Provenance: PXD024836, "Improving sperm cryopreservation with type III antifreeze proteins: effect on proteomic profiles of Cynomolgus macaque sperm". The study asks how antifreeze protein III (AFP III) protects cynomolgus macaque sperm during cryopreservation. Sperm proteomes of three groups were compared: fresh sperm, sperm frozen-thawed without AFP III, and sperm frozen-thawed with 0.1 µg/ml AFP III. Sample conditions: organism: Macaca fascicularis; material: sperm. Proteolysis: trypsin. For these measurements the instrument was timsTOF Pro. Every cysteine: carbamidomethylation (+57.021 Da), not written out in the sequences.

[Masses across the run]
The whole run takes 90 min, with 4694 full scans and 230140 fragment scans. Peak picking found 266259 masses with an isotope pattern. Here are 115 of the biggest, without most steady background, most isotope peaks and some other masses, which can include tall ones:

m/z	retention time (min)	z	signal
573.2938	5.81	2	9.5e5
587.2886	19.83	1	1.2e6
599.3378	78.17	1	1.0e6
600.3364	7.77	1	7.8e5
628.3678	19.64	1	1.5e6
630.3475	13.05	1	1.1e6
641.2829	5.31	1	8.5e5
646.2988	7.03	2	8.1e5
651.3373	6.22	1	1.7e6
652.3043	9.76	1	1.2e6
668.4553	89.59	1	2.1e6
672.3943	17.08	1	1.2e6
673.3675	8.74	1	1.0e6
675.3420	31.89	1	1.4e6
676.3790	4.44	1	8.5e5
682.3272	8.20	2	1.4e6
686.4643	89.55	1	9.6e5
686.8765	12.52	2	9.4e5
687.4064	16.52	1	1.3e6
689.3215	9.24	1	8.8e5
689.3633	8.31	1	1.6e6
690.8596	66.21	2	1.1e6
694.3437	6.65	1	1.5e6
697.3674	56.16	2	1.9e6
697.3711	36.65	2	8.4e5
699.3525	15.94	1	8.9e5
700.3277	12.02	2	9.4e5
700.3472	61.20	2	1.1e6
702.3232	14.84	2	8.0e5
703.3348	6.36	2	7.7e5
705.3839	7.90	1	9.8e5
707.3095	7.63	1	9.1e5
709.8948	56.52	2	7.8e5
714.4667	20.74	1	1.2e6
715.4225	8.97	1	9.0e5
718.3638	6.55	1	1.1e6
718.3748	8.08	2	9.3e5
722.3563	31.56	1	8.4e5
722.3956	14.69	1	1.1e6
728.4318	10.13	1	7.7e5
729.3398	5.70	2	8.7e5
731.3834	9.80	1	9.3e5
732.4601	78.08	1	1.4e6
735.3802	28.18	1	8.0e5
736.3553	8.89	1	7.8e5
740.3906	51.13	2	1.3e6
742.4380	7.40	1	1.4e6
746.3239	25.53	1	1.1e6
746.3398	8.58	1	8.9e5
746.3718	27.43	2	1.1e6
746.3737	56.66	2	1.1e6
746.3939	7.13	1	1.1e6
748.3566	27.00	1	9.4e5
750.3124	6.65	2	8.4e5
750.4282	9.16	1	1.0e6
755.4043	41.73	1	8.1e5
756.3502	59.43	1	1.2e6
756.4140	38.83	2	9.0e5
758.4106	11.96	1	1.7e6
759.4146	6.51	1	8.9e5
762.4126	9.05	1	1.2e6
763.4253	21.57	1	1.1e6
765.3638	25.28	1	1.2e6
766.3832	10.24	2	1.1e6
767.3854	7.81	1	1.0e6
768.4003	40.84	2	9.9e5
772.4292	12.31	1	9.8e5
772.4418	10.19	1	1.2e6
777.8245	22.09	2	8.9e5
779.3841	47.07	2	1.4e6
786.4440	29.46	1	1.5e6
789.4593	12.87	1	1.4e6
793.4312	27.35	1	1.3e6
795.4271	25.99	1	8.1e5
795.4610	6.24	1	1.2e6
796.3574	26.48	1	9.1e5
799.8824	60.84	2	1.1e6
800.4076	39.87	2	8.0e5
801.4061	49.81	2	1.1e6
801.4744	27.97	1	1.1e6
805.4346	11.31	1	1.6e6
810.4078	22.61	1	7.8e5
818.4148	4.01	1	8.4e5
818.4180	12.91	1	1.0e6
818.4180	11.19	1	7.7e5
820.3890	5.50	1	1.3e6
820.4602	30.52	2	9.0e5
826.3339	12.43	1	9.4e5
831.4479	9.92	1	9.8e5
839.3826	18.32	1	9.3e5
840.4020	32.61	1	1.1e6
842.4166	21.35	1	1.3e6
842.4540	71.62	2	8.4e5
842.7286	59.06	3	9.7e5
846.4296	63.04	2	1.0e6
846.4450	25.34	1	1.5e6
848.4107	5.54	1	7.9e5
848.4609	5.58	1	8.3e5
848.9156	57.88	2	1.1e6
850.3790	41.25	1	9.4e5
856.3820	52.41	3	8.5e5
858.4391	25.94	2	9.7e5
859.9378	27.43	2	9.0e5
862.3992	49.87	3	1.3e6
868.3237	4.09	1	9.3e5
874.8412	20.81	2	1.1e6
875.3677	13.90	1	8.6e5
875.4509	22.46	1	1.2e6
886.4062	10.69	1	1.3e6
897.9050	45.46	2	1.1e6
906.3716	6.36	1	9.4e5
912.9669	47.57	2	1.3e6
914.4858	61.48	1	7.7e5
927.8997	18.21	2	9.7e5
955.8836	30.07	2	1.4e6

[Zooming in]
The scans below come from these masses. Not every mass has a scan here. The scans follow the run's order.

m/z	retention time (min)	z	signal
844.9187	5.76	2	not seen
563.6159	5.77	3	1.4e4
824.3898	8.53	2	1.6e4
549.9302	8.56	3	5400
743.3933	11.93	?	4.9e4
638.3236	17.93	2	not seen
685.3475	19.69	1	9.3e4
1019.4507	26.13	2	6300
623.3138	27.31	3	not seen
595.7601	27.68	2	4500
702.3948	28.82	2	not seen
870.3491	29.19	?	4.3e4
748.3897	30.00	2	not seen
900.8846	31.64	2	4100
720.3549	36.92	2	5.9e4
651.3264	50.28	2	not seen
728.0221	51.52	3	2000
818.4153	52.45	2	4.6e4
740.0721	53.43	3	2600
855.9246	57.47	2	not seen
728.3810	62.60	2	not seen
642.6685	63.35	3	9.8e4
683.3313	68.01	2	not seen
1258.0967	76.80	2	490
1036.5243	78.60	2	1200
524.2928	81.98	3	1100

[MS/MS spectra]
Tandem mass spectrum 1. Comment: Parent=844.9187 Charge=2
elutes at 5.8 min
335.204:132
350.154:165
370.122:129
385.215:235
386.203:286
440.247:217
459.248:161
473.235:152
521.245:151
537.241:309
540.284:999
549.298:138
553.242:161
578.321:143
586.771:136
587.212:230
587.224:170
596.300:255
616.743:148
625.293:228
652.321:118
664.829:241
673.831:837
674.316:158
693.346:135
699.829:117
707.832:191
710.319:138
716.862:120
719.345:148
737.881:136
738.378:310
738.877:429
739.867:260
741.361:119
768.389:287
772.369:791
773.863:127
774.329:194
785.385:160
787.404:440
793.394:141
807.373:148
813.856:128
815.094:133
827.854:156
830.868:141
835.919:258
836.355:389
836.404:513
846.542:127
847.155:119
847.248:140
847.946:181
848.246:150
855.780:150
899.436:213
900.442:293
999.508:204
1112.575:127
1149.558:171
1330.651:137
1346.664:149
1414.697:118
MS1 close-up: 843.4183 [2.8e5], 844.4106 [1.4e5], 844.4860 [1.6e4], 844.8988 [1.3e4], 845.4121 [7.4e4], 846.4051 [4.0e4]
What it could be:
- DVKPHNVMIDHQQK (confidence 99%)
Peak labels:
540.284: y4
673.831: y11(2+)
836.404: prec-17(2+)
787.404: y13(2+)
768.389: y6
386.203: y3-17
835.919: prec-18(2+)
664.829: y11-18(2+)
385.215: y3-18
625.293: y10(2+)
440.247: b4
899.436: y7
707.832: b12(2+)
1149.558: b10
674.316: b6-17
1346.664: y11
737.881: y12(2+)
1414.697: b12

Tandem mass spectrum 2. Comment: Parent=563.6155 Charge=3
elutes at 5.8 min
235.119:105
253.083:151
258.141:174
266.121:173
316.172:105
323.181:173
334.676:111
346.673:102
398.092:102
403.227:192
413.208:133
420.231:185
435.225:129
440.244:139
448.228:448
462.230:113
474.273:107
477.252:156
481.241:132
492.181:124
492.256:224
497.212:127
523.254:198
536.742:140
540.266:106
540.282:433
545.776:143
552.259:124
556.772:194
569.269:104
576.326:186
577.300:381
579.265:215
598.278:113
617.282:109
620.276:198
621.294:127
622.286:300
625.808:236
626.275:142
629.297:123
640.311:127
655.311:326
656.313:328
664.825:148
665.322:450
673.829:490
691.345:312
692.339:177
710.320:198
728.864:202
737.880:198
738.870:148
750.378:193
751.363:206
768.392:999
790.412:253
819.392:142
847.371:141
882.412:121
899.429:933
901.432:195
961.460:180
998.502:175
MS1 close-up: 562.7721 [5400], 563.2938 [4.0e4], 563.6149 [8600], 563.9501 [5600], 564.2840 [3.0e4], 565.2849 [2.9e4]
Same neutral mass as scan 1, at another charge and at about the same time. Shared peaks include that scan's b4, y4, y6, y7, y11(2+) and y12(2+).
What it could be:
- DVKPHNVMIDHQQK (confidence 99%)
Peak labels:
768.392: y6
899.429: y7
673.829: y11(2+)
665.322: y11-17(2+)
448.228: internal-PHNV
540.282: y4
577.300: b5
655.311: y5
691.345: b6
790.412: b7
492.256: y12(3+)
579.265: internal-PHNVM
751.363: y6-17
728.864: y12-18(2+)
523.254: y4-17
737.880: y12(2+)
556.772: y9(2+)
750.378: y6-18
403.227: y3
998.502: y8
258.141: y2-17
266.121: internal-HQ
477.252: internal-KPHN
664.825: y11-18(2+)
440.244: b4
497.212: internal-MIDH
882.412: y7-17

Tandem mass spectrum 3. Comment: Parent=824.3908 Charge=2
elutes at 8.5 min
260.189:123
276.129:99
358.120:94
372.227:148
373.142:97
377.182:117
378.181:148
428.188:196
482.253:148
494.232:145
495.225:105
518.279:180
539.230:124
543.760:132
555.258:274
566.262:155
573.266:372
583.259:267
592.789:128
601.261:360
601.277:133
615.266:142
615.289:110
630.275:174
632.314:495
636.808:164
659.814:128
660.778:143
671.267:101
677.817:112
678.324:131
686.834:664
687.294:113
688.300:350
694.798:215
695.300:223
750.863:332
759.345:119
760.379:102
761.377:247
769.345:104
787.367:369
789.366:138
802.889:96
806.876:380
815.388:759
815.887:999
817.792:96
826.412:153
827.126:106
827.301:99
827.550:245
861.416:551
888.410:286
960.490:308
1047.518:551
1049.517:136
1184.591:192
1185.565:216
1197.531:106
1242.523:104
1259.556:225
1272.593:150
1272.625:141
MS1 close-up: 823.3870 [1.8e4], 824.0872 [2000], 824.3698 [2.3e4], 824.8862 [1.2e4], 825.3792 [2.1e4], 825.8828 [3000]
What it could be:
- FQTSHSVTQNEELK (confidence 99%)
Peak labels:
815.887: prec-17(2+)
815.388: prec-18(2+)
686.834: y12(2+)
861.416: y7
1047.518: y9
632.314: y5
787.367: b7
688.300: b6
750.863: y13(2+)
960.490: y8
888.410: b8
583.259: b5-18
1259.556: b11
695.300: b12(2+) isotope
694.798: b12(2+)
1184.591: y10
518.279: y4
630.275: b11(2+)
601.277: b5
678.324: y12-17(2+)
592.789: y10(2+)
377.182: b3
677.817: y12-18(2+)
615.289: y5-17
1242.523: b11-17
769.345: b7-18
760.379: y6
671.267: b6-17
276.129: b2

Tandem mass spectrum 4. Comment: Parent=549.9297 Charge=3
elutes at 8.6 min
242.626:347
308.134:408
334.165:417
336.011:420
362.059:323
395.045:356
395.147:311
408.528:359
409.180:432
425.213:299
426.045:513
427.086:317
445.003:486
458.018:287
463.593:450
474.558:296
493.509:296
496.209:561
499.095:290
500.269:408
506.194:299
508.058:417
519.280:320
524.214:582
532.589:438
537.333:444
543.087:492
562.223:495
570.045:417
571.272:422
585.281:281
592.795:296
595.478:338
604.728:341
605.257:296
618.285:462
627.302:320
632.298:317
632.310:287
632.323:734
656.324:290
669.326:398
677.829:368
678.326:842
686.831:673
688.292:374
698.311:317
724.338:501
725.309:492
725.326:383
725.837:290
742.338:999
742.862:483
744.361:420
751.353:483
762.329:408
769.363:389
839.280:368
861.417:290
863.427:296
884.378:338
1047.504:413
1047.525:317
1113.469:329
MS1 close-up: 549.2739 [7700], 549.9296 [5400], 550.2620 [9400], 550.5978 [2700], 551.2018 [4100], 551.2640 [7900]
Same neutral mass as scan 3, at another charge and at about the same time. Shared peaks include scan 3's b6, y5, y7, y9, y10(2+) and y12(2+).
What it could be:
- FQTSHSVTQNEELK (confidence 98%)
Peak labels:
742.338: b13-18(2+)
678.326: y12-17(2+)
632.323: y5
686.831: y12(2+)
751.353: b13(2+)
500.269: y4-18
769.363: b7-18
688.292: b6
677.829: y12-18(2+)
1113.469: b10-17
627.302: y11-18(2+)
1047.525: y9
425.213: internal-HSVT
592.795: y10(2+)
861.417: y7

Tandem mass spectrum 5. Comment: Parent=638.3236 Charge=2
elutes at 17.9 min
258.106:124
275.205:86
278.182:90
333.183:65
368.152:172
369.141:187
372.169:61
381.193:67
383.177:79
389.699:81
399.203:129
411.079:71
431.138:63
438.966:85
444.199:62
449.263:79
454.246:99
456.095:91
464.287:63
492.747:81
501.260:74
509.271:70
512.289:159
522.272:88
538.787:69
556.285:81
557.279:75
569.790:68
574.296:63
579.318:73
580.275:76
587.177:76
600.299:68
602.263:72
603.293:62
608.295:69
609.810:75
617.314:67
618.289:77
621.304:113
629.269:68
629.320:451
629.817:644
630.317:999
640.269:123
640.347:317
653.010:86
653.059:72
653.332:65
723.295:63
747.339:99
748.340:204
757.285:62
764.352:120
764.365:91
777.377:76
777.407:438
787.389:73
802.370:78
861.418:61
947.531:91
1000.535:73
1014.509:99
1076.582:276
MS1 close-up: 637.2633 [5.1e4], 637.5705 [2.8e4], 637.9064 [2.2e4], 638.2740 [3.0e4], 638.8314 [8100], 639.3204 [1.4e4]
What it could be: unidentified

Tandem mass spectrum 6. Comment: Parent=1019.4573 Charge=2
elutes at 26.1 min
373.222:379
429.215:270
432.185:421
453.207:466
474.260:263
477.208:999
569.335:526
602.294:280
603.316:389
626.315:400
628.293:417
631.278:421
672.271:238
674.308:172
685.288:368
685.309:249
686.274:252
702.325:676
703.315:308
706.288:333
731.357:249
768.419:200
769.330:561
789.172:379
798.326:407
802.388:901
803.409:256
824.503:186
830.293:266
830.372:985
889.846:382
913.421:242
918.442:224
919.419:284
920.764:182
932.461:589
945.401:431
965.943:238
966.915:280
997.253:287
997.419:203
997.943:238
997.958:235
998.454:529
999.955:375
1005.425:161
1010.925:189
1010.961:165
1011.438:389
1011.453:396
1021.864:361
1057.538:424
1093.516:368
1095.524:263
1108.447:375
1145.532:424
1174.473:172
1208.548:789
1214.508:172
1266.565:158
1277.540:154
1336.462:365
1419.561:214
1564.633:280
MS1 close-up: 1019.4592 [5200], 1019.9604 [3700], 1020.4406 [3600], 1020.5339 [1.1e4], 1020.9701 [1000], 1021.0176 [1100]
What it could be:
- AMQEK[Carbamyl]AQDYQAEQDALR (confidence 40%)
Peak labels:
830.372: b7
802.388: y7
1208.548: y10
702.325: b6
945.401: b8
631.278: b5
1108.447: b9
685.288: b6-17
1093.516: y9
1564.633: b13
474.260: y4
731.357: y6
913.421: y8-17
918.442: y15(2+)
1419.561: b12-17
1010.961: prec-17(2+)

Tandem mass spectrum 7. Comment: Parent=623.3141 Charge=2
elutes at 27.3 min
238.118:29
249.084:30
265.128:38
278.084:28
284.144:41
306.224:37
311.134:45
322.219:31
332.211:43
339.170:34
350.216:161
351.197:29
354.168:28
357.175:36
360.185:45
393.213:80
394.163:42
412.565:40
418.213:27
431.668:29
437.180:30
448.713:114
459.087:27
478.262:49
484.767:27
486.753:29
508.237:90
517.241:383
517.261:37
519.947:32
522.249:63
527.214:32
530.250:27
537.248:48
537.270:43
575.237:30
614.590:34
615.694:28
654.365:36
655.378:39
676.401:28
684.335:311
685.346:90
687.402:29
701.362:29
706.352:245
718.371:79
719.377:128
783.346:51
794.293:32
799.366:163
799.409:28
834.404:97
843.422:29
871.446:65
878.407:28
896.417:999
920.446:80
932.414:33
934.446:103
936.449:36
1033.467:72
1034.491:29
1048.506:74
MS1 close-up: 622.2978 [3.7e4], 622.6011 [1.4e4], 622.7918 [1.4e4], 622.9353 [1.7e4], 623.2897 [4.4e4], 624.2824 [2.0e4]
What it could be:
- LVHPDFFSQR (confidence 99%)
Peak labels:
896.417: y7
517.241: y8(2+)
684.335: y5
799.366: y6
350.216: b3
448.713: y7(2+)
508.237: y8-18(2+)
1033.467: y8
537.270: y4
322.219: a3
878.407: y7-18

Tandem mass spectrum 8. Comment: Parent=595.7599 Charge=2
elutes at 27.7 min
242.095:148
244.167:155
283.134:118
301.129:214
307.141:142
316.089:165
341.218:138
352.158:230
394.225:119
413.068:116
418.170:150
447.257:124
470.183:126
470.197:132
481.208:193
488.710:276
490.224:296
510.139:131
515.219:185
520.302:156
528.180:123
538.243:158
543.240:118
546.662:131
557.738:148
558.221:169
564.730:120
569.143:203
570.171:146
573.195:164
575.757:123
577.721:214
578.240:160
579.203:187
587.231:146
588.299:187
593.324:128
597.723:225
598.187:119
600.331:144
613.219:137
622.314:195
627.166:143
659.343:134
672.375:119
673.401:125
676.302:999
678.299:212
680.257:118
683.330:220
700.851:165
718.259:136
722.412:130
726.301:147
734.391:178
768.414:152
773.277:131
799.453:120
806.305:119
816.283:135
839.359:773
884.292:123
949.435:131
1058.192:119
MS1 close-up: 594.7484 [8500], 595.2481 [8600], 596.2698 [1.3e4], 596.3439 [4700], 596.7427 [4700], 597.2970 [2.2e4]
What it could be:
- DVHYWEEGR (confidence 99%)
Peak labels:
676.302: y5
839.359: y6
490.224: y4
488.710: y7(2+)
352.158: b3
515.219: b4
538.243: y8(2+)

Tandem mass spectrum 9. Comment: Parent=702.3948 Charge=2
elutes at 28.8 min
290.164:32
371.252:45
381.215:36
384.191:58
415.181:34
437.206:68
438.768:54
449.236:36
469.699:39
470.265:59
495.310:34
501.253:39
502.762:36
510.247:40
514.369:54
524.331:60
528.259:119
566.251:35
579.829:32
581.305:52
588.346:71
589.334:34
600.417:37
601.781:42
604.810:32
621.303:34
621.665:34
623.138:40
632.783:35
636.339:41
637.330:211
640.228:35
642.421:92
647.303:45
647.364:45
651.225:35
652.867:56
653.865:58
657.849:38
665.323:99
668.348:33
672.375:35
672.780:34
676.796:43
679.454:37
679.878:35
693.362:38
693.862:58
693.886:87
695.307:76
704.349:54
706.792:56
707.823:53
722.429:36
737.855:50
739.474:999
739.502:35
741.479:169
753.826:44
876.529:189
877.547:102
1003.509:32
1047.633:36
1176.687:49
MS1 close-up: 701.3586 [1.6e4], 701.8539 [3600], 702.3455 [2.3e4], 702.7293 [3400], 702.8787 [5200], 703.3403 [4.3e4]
What it could be:
- VEEGLHPQIIIR (confidence 99%)
Peak labels:
739.474: y6
876.529: y7
528.259: b5
665.323: b6
642.421: y5
693.886: prec-17(2+)
588.346: y10(2+)
437.206: b8-17(2+)
652.867: y11(2+)
438.768: y7(2+)
514.369: y4
647.303: b6-18
510.247: b5-18
495.310: y8(2+)
415.181: b4
579.829: y10-17(2+)
1003.509: b9

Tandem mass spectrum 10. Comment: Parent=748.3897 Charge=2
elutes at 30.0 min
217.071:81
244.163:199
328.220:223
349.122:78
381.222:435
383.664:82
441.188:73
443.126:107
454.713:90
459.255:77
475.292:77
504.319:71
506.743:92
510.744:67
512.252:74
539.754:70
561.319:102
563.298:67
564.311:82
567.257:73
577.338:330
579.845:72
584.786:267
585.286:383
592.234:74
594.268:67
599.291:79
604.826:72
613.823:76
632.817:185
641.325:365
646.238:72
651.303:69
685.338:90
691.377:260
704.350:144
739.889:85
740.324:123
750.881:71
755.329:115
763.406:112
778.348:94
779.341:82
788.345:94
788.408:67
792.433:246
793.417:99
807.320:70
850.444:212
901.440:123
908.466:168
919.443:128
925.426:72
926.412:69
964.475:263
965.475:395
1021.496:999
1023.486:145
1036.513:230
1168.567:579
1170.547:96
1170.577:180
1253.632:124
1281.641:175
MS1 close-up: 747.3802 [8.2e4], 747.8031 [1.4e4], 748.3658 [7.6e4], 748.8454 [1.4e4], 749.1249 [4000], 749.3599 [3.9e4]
What it could be:
- TLLFGGDTNPVHPK (confidence 99%)
Peak labels:
1021.496: y10
1168.567: y11
381.222: y3
585.286: y11(2+) isotope
641.325: y12(2+)
577.338: y5
584.786: y11(2+)
964.475: y9
691.377: y6
792.433: y7
328.220: b3
244.163: y2
632.817: y12-17(2+)
1281.641: y12
704.350: b7
919.443: b9
901.440: b9-18
739.889: prec-17(2+)
475.292: b4

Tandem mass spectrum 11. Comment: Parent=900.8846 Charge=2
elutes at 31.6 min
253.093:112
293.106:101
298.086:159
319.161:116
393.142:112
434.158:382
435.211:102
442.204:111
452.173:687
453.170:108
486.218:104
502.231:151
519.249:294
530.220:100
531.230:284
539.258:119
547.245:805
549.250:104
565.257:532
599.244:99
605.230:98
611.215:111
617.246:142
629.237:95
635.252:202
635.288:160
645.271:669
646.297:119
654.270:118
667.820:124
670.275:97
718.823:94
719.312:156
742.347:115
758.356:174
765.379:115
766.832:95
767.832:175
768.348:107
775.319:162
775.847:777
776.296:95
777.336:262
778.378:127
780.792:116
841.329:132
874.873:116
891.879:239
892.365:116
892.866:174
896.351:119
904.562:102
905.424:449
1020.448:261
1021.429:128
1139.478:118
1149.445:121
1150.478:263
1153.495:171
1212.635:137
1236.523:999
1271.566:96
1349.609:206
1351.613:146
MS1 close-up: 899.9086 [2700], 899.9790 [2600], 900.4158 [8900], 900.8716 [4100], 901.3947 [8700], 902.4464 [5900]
What it could be:
- SYNSLSEDFLNSCHK (confidence 99%)
Peak labels:
1236.523: y10
547.245: b5-18
775.847: y13(2+)
452.173: b4
645.271: y5
565.257: b5
905.424: y7
434.158: b4-18
531.230: y4
1020.448: y8
891.879: prec-18(2+)
1349.609: y11
758.356: y6
892.866: prec-17(2+) isotope
896.351: b8
1139.478: b10-17
892.365: prec-17(2+)
766.832: y13-18(2+)
718.823: y12(2+)

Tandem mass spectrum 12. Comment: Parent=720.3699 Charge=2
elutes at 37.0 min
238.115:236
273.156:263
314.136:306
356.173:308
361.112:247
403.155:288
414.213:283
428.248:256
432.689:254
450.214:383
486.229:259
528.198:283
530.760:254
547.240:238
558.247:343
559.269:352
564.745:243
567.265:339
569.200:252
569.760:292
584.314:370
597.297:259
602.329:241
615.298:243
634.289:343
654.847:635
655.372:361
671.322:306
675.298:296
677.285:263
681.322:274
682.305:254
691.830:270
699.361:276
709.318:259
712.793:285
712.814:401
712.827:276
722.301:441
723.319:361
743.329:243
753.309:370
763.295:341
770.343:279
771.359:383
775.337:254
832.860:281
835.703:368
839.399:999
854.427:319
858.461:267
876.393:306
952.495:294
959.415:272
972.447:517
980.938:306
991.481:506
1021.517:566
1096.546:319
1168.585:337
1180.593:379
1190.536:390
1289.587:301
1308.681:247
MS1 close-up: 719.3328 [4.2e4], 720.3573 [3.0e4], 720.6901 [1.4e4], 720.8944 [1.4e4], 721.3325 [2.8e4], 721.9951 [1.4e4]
What it could be:
- MKDIIAEELSYK (confidence 90%)
Peak labels:
839.399: y7
654.847: y11(2+)
1180.593: y10
584.314: b5-17
952.495: y8
1308.681: y11

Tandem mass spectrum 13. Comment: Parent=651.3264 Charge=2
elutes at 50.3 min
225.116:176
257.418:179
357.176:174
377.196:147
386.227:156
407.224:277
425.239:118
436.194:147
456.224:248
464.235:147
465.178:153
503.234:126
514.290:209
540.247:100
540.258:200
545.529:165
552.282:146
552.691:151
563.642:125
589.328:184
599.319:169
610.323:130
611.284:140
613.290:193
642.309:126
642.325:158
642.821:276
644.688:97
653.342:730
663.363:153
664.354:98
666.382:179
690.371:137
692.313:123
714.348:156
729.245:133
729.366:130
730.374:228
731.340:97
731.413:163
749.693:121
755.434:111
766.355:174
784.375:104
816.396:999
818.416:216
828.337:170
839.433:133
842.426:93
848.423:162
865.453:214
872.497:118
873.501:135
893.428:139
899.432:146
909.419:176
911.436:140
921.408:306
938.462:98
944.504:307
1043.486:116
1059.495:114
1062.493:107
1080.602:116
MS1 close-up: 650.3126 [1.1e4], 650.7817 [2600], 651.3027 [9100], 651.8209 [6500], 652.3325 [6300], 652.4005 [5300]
What it could be:
- EIDKYLYAMR (confidence 99%)
Peak labels:
653.342: y5
944.504: y7
642.821: prec-17(2+)
540.258: y4
642.325: prec-18(2+)
377.196: y3
464.235: y7-17(2+)

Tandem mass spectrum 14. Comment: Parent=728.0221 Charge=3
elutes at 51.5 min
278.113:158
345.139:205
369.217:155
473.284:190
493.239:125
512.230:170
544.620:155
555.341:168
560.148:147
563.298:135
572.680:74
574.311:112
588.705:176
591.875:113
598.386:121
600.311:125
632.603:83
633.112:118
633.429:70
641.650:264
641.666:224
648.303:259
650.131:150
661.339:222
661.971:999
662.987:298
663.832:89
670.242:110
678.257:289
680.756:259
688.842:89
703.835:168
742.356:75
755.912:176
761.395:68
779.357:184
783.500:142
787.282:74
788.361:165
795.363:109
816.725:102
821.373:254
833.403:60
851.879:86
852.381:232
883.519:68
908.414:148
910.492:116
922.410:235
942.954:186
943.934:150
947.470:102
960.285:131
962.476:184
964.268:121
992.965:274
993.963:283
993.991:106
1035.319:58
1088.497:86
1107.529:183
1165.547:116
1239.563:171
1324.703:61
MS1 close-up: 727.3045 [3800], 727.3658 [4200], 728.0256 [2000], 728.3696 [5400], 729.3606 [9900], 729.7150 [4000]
What it could be:
- VVPALDDLNSHVTCSVYHR (confidence 90%)
Peak labels:
821.373: y6
922.410: y7
661.339: y5
943.934: y16(2+)
908.414: y15(2+)
574.311: y4
851.879: y14(2+)

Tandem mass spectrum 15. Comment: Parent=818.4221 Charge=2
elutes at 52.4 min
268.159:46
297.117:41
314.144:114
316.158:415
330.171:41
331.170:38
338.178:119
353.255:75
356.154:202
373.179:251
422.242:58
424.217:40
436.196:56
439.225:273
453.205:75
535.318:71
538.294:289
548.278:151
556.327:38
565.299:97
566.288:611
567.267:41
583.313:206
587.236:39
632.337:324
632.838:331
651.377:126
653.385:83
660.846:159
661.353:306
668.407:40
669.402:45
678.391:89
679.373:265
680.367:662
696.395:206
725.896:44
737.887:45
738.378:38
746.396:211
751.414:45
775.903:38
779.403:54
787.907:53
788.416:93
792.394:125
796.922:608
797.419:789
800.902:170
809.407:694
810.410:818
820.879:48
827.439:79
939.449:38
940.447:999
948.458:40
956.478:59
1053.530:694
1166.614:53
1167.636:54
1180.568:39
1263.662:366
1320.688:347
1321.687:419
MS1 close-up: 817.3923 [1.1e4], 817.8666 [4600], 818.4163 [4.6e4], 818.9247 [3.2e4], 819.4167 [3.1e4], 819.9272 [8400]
What it could be:
- SGK[Carbamyl]GPILMELQTYR (confidence 90%)
Peak labels:
940.447: y7
810.410: b8-17
809.407: y6
1053.530: y8
680.367: y5
566.288: b6-17
1321.687: y11 isotope
316.158: b3
1263.662: y10
1320.688: y11
632.838: y10(2+) isotope
632.337: y10(2+)
439.225: y3
679.373: b7-17
373.179: b4
746.396: y12(2+)
583.313: b6
696.395: b7
356.154: b4-17
660.846: y11(2+)
338.178: y2
565.299: b6-18
678.391: b7-18
827.439: b8
453.205: b5-17
956.478: b9
1166.614: y9
737.887: y12-17(2+)
668.407: a7
939.449: b9-17

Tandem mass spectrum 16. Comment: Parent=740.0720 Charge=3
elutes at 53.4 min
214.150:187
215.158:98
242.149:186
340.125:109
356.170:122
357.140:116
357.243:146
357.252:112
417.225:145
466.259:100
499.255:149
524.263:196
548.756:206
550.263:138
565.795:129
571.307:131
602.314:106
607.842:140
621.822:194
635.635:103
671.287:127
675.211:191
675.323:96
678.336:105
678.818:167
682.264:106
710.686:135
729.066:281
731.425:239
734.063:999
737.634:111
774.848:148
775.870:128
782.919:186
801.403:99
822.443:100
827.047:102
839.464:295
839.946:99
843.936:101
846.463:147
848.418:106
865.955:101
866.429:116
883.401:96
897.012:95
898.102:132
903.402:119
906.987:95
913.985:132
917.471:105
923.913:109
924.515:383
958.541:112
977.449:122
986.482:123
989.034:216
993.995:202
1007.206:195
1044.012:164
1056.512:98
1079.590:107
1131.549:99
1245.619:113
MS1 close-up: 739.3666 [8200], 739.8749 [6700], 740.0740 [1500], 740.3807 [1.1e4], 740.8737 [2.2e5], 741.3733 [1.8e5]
What it could be:
- QLEGINQHINLLNSSSIPLK (confidence 90%)
Peak labels:
734.063: prec-18(3+)
924.515: y17(2+)
839.464: y15(2+)
731.425: y7
989.034: y18(2+)
524.263: b5-17
621.822: b11-18(2+)
214.150: a2
242.149: b2
866.429: b16-17(2+)
357.252: y3
958.541: y9

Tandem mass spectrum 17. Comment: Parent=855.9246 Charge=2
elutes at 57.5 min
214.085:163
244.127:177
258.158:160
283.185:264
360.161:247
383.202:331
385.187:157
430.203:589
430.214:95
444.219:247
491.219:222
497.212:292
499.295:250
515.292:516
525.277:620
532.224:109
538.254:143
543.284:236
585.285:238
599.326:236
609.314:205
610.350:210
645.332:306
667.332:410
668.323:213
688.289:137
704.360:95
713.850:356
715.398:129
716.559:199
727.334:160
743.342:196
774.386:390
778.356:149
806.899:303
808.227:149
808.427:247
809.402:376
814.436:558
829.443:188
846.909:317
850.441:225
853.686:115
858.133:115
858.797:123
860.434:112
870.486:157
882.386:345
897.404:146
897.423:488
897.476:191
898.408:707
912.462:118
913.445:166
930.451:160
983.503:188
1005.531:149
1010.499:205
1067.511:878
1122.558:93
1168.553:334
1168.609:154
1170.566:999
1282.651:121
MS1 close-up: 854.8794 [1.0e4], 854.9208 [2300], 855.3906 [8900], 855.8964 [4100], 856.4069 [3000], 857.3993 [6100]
What it could be:
- VWGSITGLTEGLHGFH (confidence 90%)
Peak labels:
1067.511: y10
525.277: b5-18
814.436: b8
515.292: a5
897.423: y8
667.332: y6
1168.553: y11
846.909: prec-18(2+)
497.212: y4
360.161: y3
444.219: internal-WGSI
543.284: b5
1010.499: y9
897.476: b9-18
258.158: a2
778.356: y7-18
430.214: b4
704.360: y14-18(2+)

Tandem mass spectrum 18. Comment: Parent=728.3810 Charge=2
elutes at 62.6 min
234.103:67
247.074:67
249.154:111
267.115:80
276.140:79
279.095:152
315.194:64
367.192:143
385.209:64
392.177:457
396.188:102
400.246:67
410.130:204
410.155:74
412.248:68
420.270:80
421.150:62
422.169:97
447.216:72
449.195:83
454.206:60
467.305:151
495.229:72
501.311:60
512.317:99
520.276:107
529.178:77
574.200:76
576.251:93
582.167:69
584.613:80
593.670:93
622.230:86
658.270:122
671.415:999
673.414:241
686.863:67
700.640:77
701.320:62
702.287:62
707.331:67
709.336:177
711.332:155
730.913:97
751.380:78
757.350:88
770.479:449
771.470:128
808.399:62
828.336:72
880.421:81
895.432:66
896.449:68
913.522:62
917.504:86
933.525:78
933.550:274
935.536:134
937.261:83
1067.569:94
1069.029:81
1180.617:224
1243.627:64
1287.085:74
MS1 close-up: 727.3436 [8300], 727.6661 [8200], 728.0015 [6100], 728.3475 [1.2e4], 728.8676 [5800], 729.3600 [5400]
What it could be:
- IYDMYVGLVNLR (confidence 90%)
Peak labels:
671.415: y6
392.177: b3
770.479: y7
933.550: y8
249.154: a2
385.209: y3-17
501.311: y4

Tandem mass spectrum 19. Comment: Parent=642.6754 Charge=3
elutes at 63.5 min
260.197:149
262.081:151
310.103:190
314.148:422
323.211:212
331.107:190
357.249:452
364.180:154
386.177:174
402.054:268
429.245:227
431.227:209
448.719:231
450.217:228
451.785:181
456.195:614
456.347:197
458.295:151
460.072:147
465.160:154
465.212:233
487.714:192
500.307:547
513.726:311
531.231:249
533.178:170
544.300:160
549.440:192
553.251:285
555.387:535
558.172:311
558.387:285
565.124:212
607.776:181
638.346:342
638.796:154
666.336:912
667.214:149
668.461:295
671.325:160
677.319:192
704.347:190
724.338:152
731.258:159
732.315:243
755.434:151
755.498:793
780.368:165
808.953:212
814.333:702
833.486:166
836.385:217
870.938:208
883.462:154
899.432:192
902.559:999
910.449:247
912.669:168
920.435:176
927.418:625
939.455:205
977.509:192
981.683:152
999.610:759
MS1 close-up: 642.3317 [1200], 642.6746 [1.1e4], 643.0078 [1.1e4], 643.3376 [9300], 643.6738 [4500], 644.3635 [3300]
What it could be:
- TCPKPDDLPFSIVVPLK (confidence 99%)
Peak labels:
902.559: y8
666.336: internal-PKPDDL
755.498: y7
999.610: y9
814.333: b7
927.418: b8
500.307: y9(2+)
555.387: y5
357.249: y3
668.461: y6
677.319: b12-18(2+)
451.785: y8(2+)
262.081: b2
260.197: y2

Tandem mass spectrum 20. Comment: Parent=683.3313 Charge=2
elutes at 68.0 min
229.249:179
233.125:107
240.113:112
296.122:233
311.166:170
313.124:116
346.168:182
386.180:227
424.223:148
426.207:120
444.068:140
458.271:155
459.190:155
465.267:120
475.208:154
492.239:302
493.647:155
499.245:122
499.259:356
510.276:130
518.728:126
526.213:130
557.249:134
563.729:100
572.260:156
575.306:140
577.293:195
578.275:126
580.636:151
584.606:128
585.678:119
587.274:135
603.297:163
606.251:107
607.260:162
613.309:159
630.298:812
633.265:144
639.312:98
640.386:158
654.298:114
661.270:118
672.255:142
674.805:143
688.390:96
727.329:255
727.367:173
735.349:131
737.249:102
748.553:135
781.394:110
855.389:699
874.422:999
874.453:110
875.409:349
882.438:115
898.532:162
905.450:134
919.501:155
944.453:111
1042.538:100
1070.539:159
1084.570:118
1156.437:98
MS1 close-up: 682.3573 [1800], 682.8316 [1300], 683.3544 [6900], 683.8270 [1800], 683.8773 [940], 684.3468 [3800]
What it could be:
- THFLMPFPVNY (confidence 99%)
Peak labels:
874.422: b7
630.298: b5
499.259: b4
492.239: y4
296.122: y2
386.180: b3
727.367: b6
1070.539: b9
475.208: y4-17
639.312: y5

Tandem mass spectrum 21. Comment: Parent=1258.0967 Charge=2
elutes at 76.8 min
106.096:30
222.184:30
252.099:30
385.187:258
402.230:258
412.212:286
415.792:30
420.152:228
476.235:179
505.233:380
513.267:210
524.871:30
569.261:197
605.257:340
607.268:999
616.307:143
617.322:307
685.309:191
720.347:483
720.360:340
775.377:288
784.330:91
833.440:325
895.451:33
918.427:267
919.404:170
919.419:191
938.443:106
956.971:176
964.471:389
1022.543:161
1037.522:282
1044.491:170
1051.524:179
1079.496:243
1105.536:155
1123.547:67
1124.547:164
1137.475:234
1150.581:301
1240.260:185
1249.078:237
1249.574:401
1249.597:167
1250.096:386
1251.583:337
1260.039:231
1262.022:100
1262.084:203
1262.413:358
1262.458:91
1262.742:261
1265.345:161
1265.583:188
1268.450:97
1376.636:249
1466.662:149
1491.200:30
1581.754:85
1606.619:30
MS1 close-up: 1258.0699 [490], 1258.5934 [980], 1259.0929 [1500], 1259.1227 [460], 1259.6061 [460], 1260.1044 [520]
What it could be:
- GTVTAANSSFLTDGASAMLIMAEEK (confidence 90%)
Peak labels:
607.268: y5
1249.574: prec-18(2+) isotope
964.471: y8
1250.096: prec-17(2+) isotope
720.360: y6
833.440: y7
1150.581: b12
412.212: b5-18
918.427: b10-18
1376.636: b15-17
1249.078: prec-18(2+)
685.309: b8-17
919.419: b10-17
1265.583: b13
476.235: y4
1249.597: prec-17(2+)
1105.536: y10-17
1466.662: y14

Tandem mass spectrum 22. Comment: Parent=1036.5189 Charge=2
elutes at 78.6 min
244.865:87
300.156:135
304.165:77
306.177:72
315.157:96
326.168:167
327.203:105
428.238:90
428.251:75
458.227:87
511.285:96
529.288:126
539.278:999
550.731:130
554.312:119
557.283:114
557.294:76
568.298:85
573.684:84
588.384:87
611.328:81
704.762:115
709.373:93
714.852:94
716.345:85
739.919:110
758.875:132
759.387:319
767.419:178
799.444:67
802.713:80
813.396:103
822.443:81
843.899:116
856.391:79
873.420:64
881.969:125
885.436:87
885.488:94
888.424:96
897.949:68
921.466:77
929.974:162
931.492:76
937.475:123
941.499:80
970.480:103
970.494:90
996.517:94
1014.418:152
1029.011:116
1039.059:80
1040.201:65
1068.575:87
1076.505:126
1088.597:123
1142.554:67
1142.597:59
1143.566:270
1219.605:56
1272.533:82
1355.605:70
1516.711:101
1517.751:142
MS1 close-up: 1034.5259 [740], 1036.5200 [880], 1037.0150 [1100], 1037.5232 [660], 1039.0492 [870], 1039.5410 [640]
What it could be:
- NVITEPIYPEVVHMFAVN (confidence 80%)
Peak labels:
539.278: b5-18
767.419: b7
326.168: internal-PEV
929.974: y16(2+)
327.203: b3
970.494: b17(2+)
885.436: b15(2+)
921.466: y16-17(2+)
557.294: b5
428.251: b4
1142.554: y10
873.420: y15(2+)

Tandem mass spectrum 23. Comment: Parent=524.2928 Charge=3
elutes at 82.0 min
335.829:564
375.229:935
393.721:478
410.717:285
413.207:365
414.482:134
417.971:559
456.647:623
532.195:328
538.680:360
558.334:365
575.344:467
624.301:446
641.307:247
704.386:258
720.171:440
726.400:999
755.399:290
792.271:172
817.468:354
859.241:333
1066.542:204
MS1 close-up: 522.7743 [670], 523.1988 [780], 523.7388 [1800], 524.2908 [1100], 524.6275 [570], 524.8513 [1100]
What it could be:
- LPLSDDLLESLLSR (confidence 90%)
Peak labels:
375.229: y3
575.344: y5
817.468: y7
704.386: y6
641.307: b6

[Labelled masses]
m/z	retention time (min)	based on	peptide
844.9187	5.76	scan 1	DVKPHNVMIDHQQK
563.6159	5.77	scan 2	DVKPHNVMIDHQQK
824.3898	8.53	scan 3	FQTSHSVTQNEELK
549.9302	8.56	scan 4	FQTSHSVTQNEELK
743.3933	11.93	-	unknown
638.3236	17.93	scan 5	unknown
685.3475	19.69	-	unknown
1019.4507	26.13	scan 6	AMQEK[Carbamyl]AQDYQAEQDALR (only a guess)
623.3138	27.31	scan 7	LVHPDFFSQR
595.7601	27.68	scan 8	DVHYWEEGR
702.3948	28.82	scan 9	VEEGLHPQIIIR
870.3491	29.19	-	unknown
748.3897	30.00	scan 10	TLLFGGDTNPVHPK
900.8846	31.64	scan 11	SYNSLSEDFLNSCHK
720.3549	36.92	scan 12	MKDIIAEELSYK
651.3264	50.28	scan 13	EIDKYLYAMR
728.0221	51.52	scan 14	VVPALDDLNSHVTCSVYHR
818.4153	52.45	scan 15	SGK[Carbamyl]GPILMELQTYR
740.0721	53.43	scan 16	QLEGINQHINLLNSSSIPLK
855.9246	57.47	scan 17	VWGSITGLTEGLHGFH
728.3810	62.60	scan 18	IYDMYVGLVNLR
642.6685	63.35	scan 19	TCPKPDDLPFSIVVPLK
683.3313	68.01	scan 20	THFLMPFPVNY
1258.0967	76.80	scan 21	GTVTAANSSFLTDGASAMLIMAEEK
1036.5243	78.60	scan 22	NVITEPIYPEVVHMFAVN (uncertain)
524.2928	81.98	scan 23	LPLSDDLLESLLSR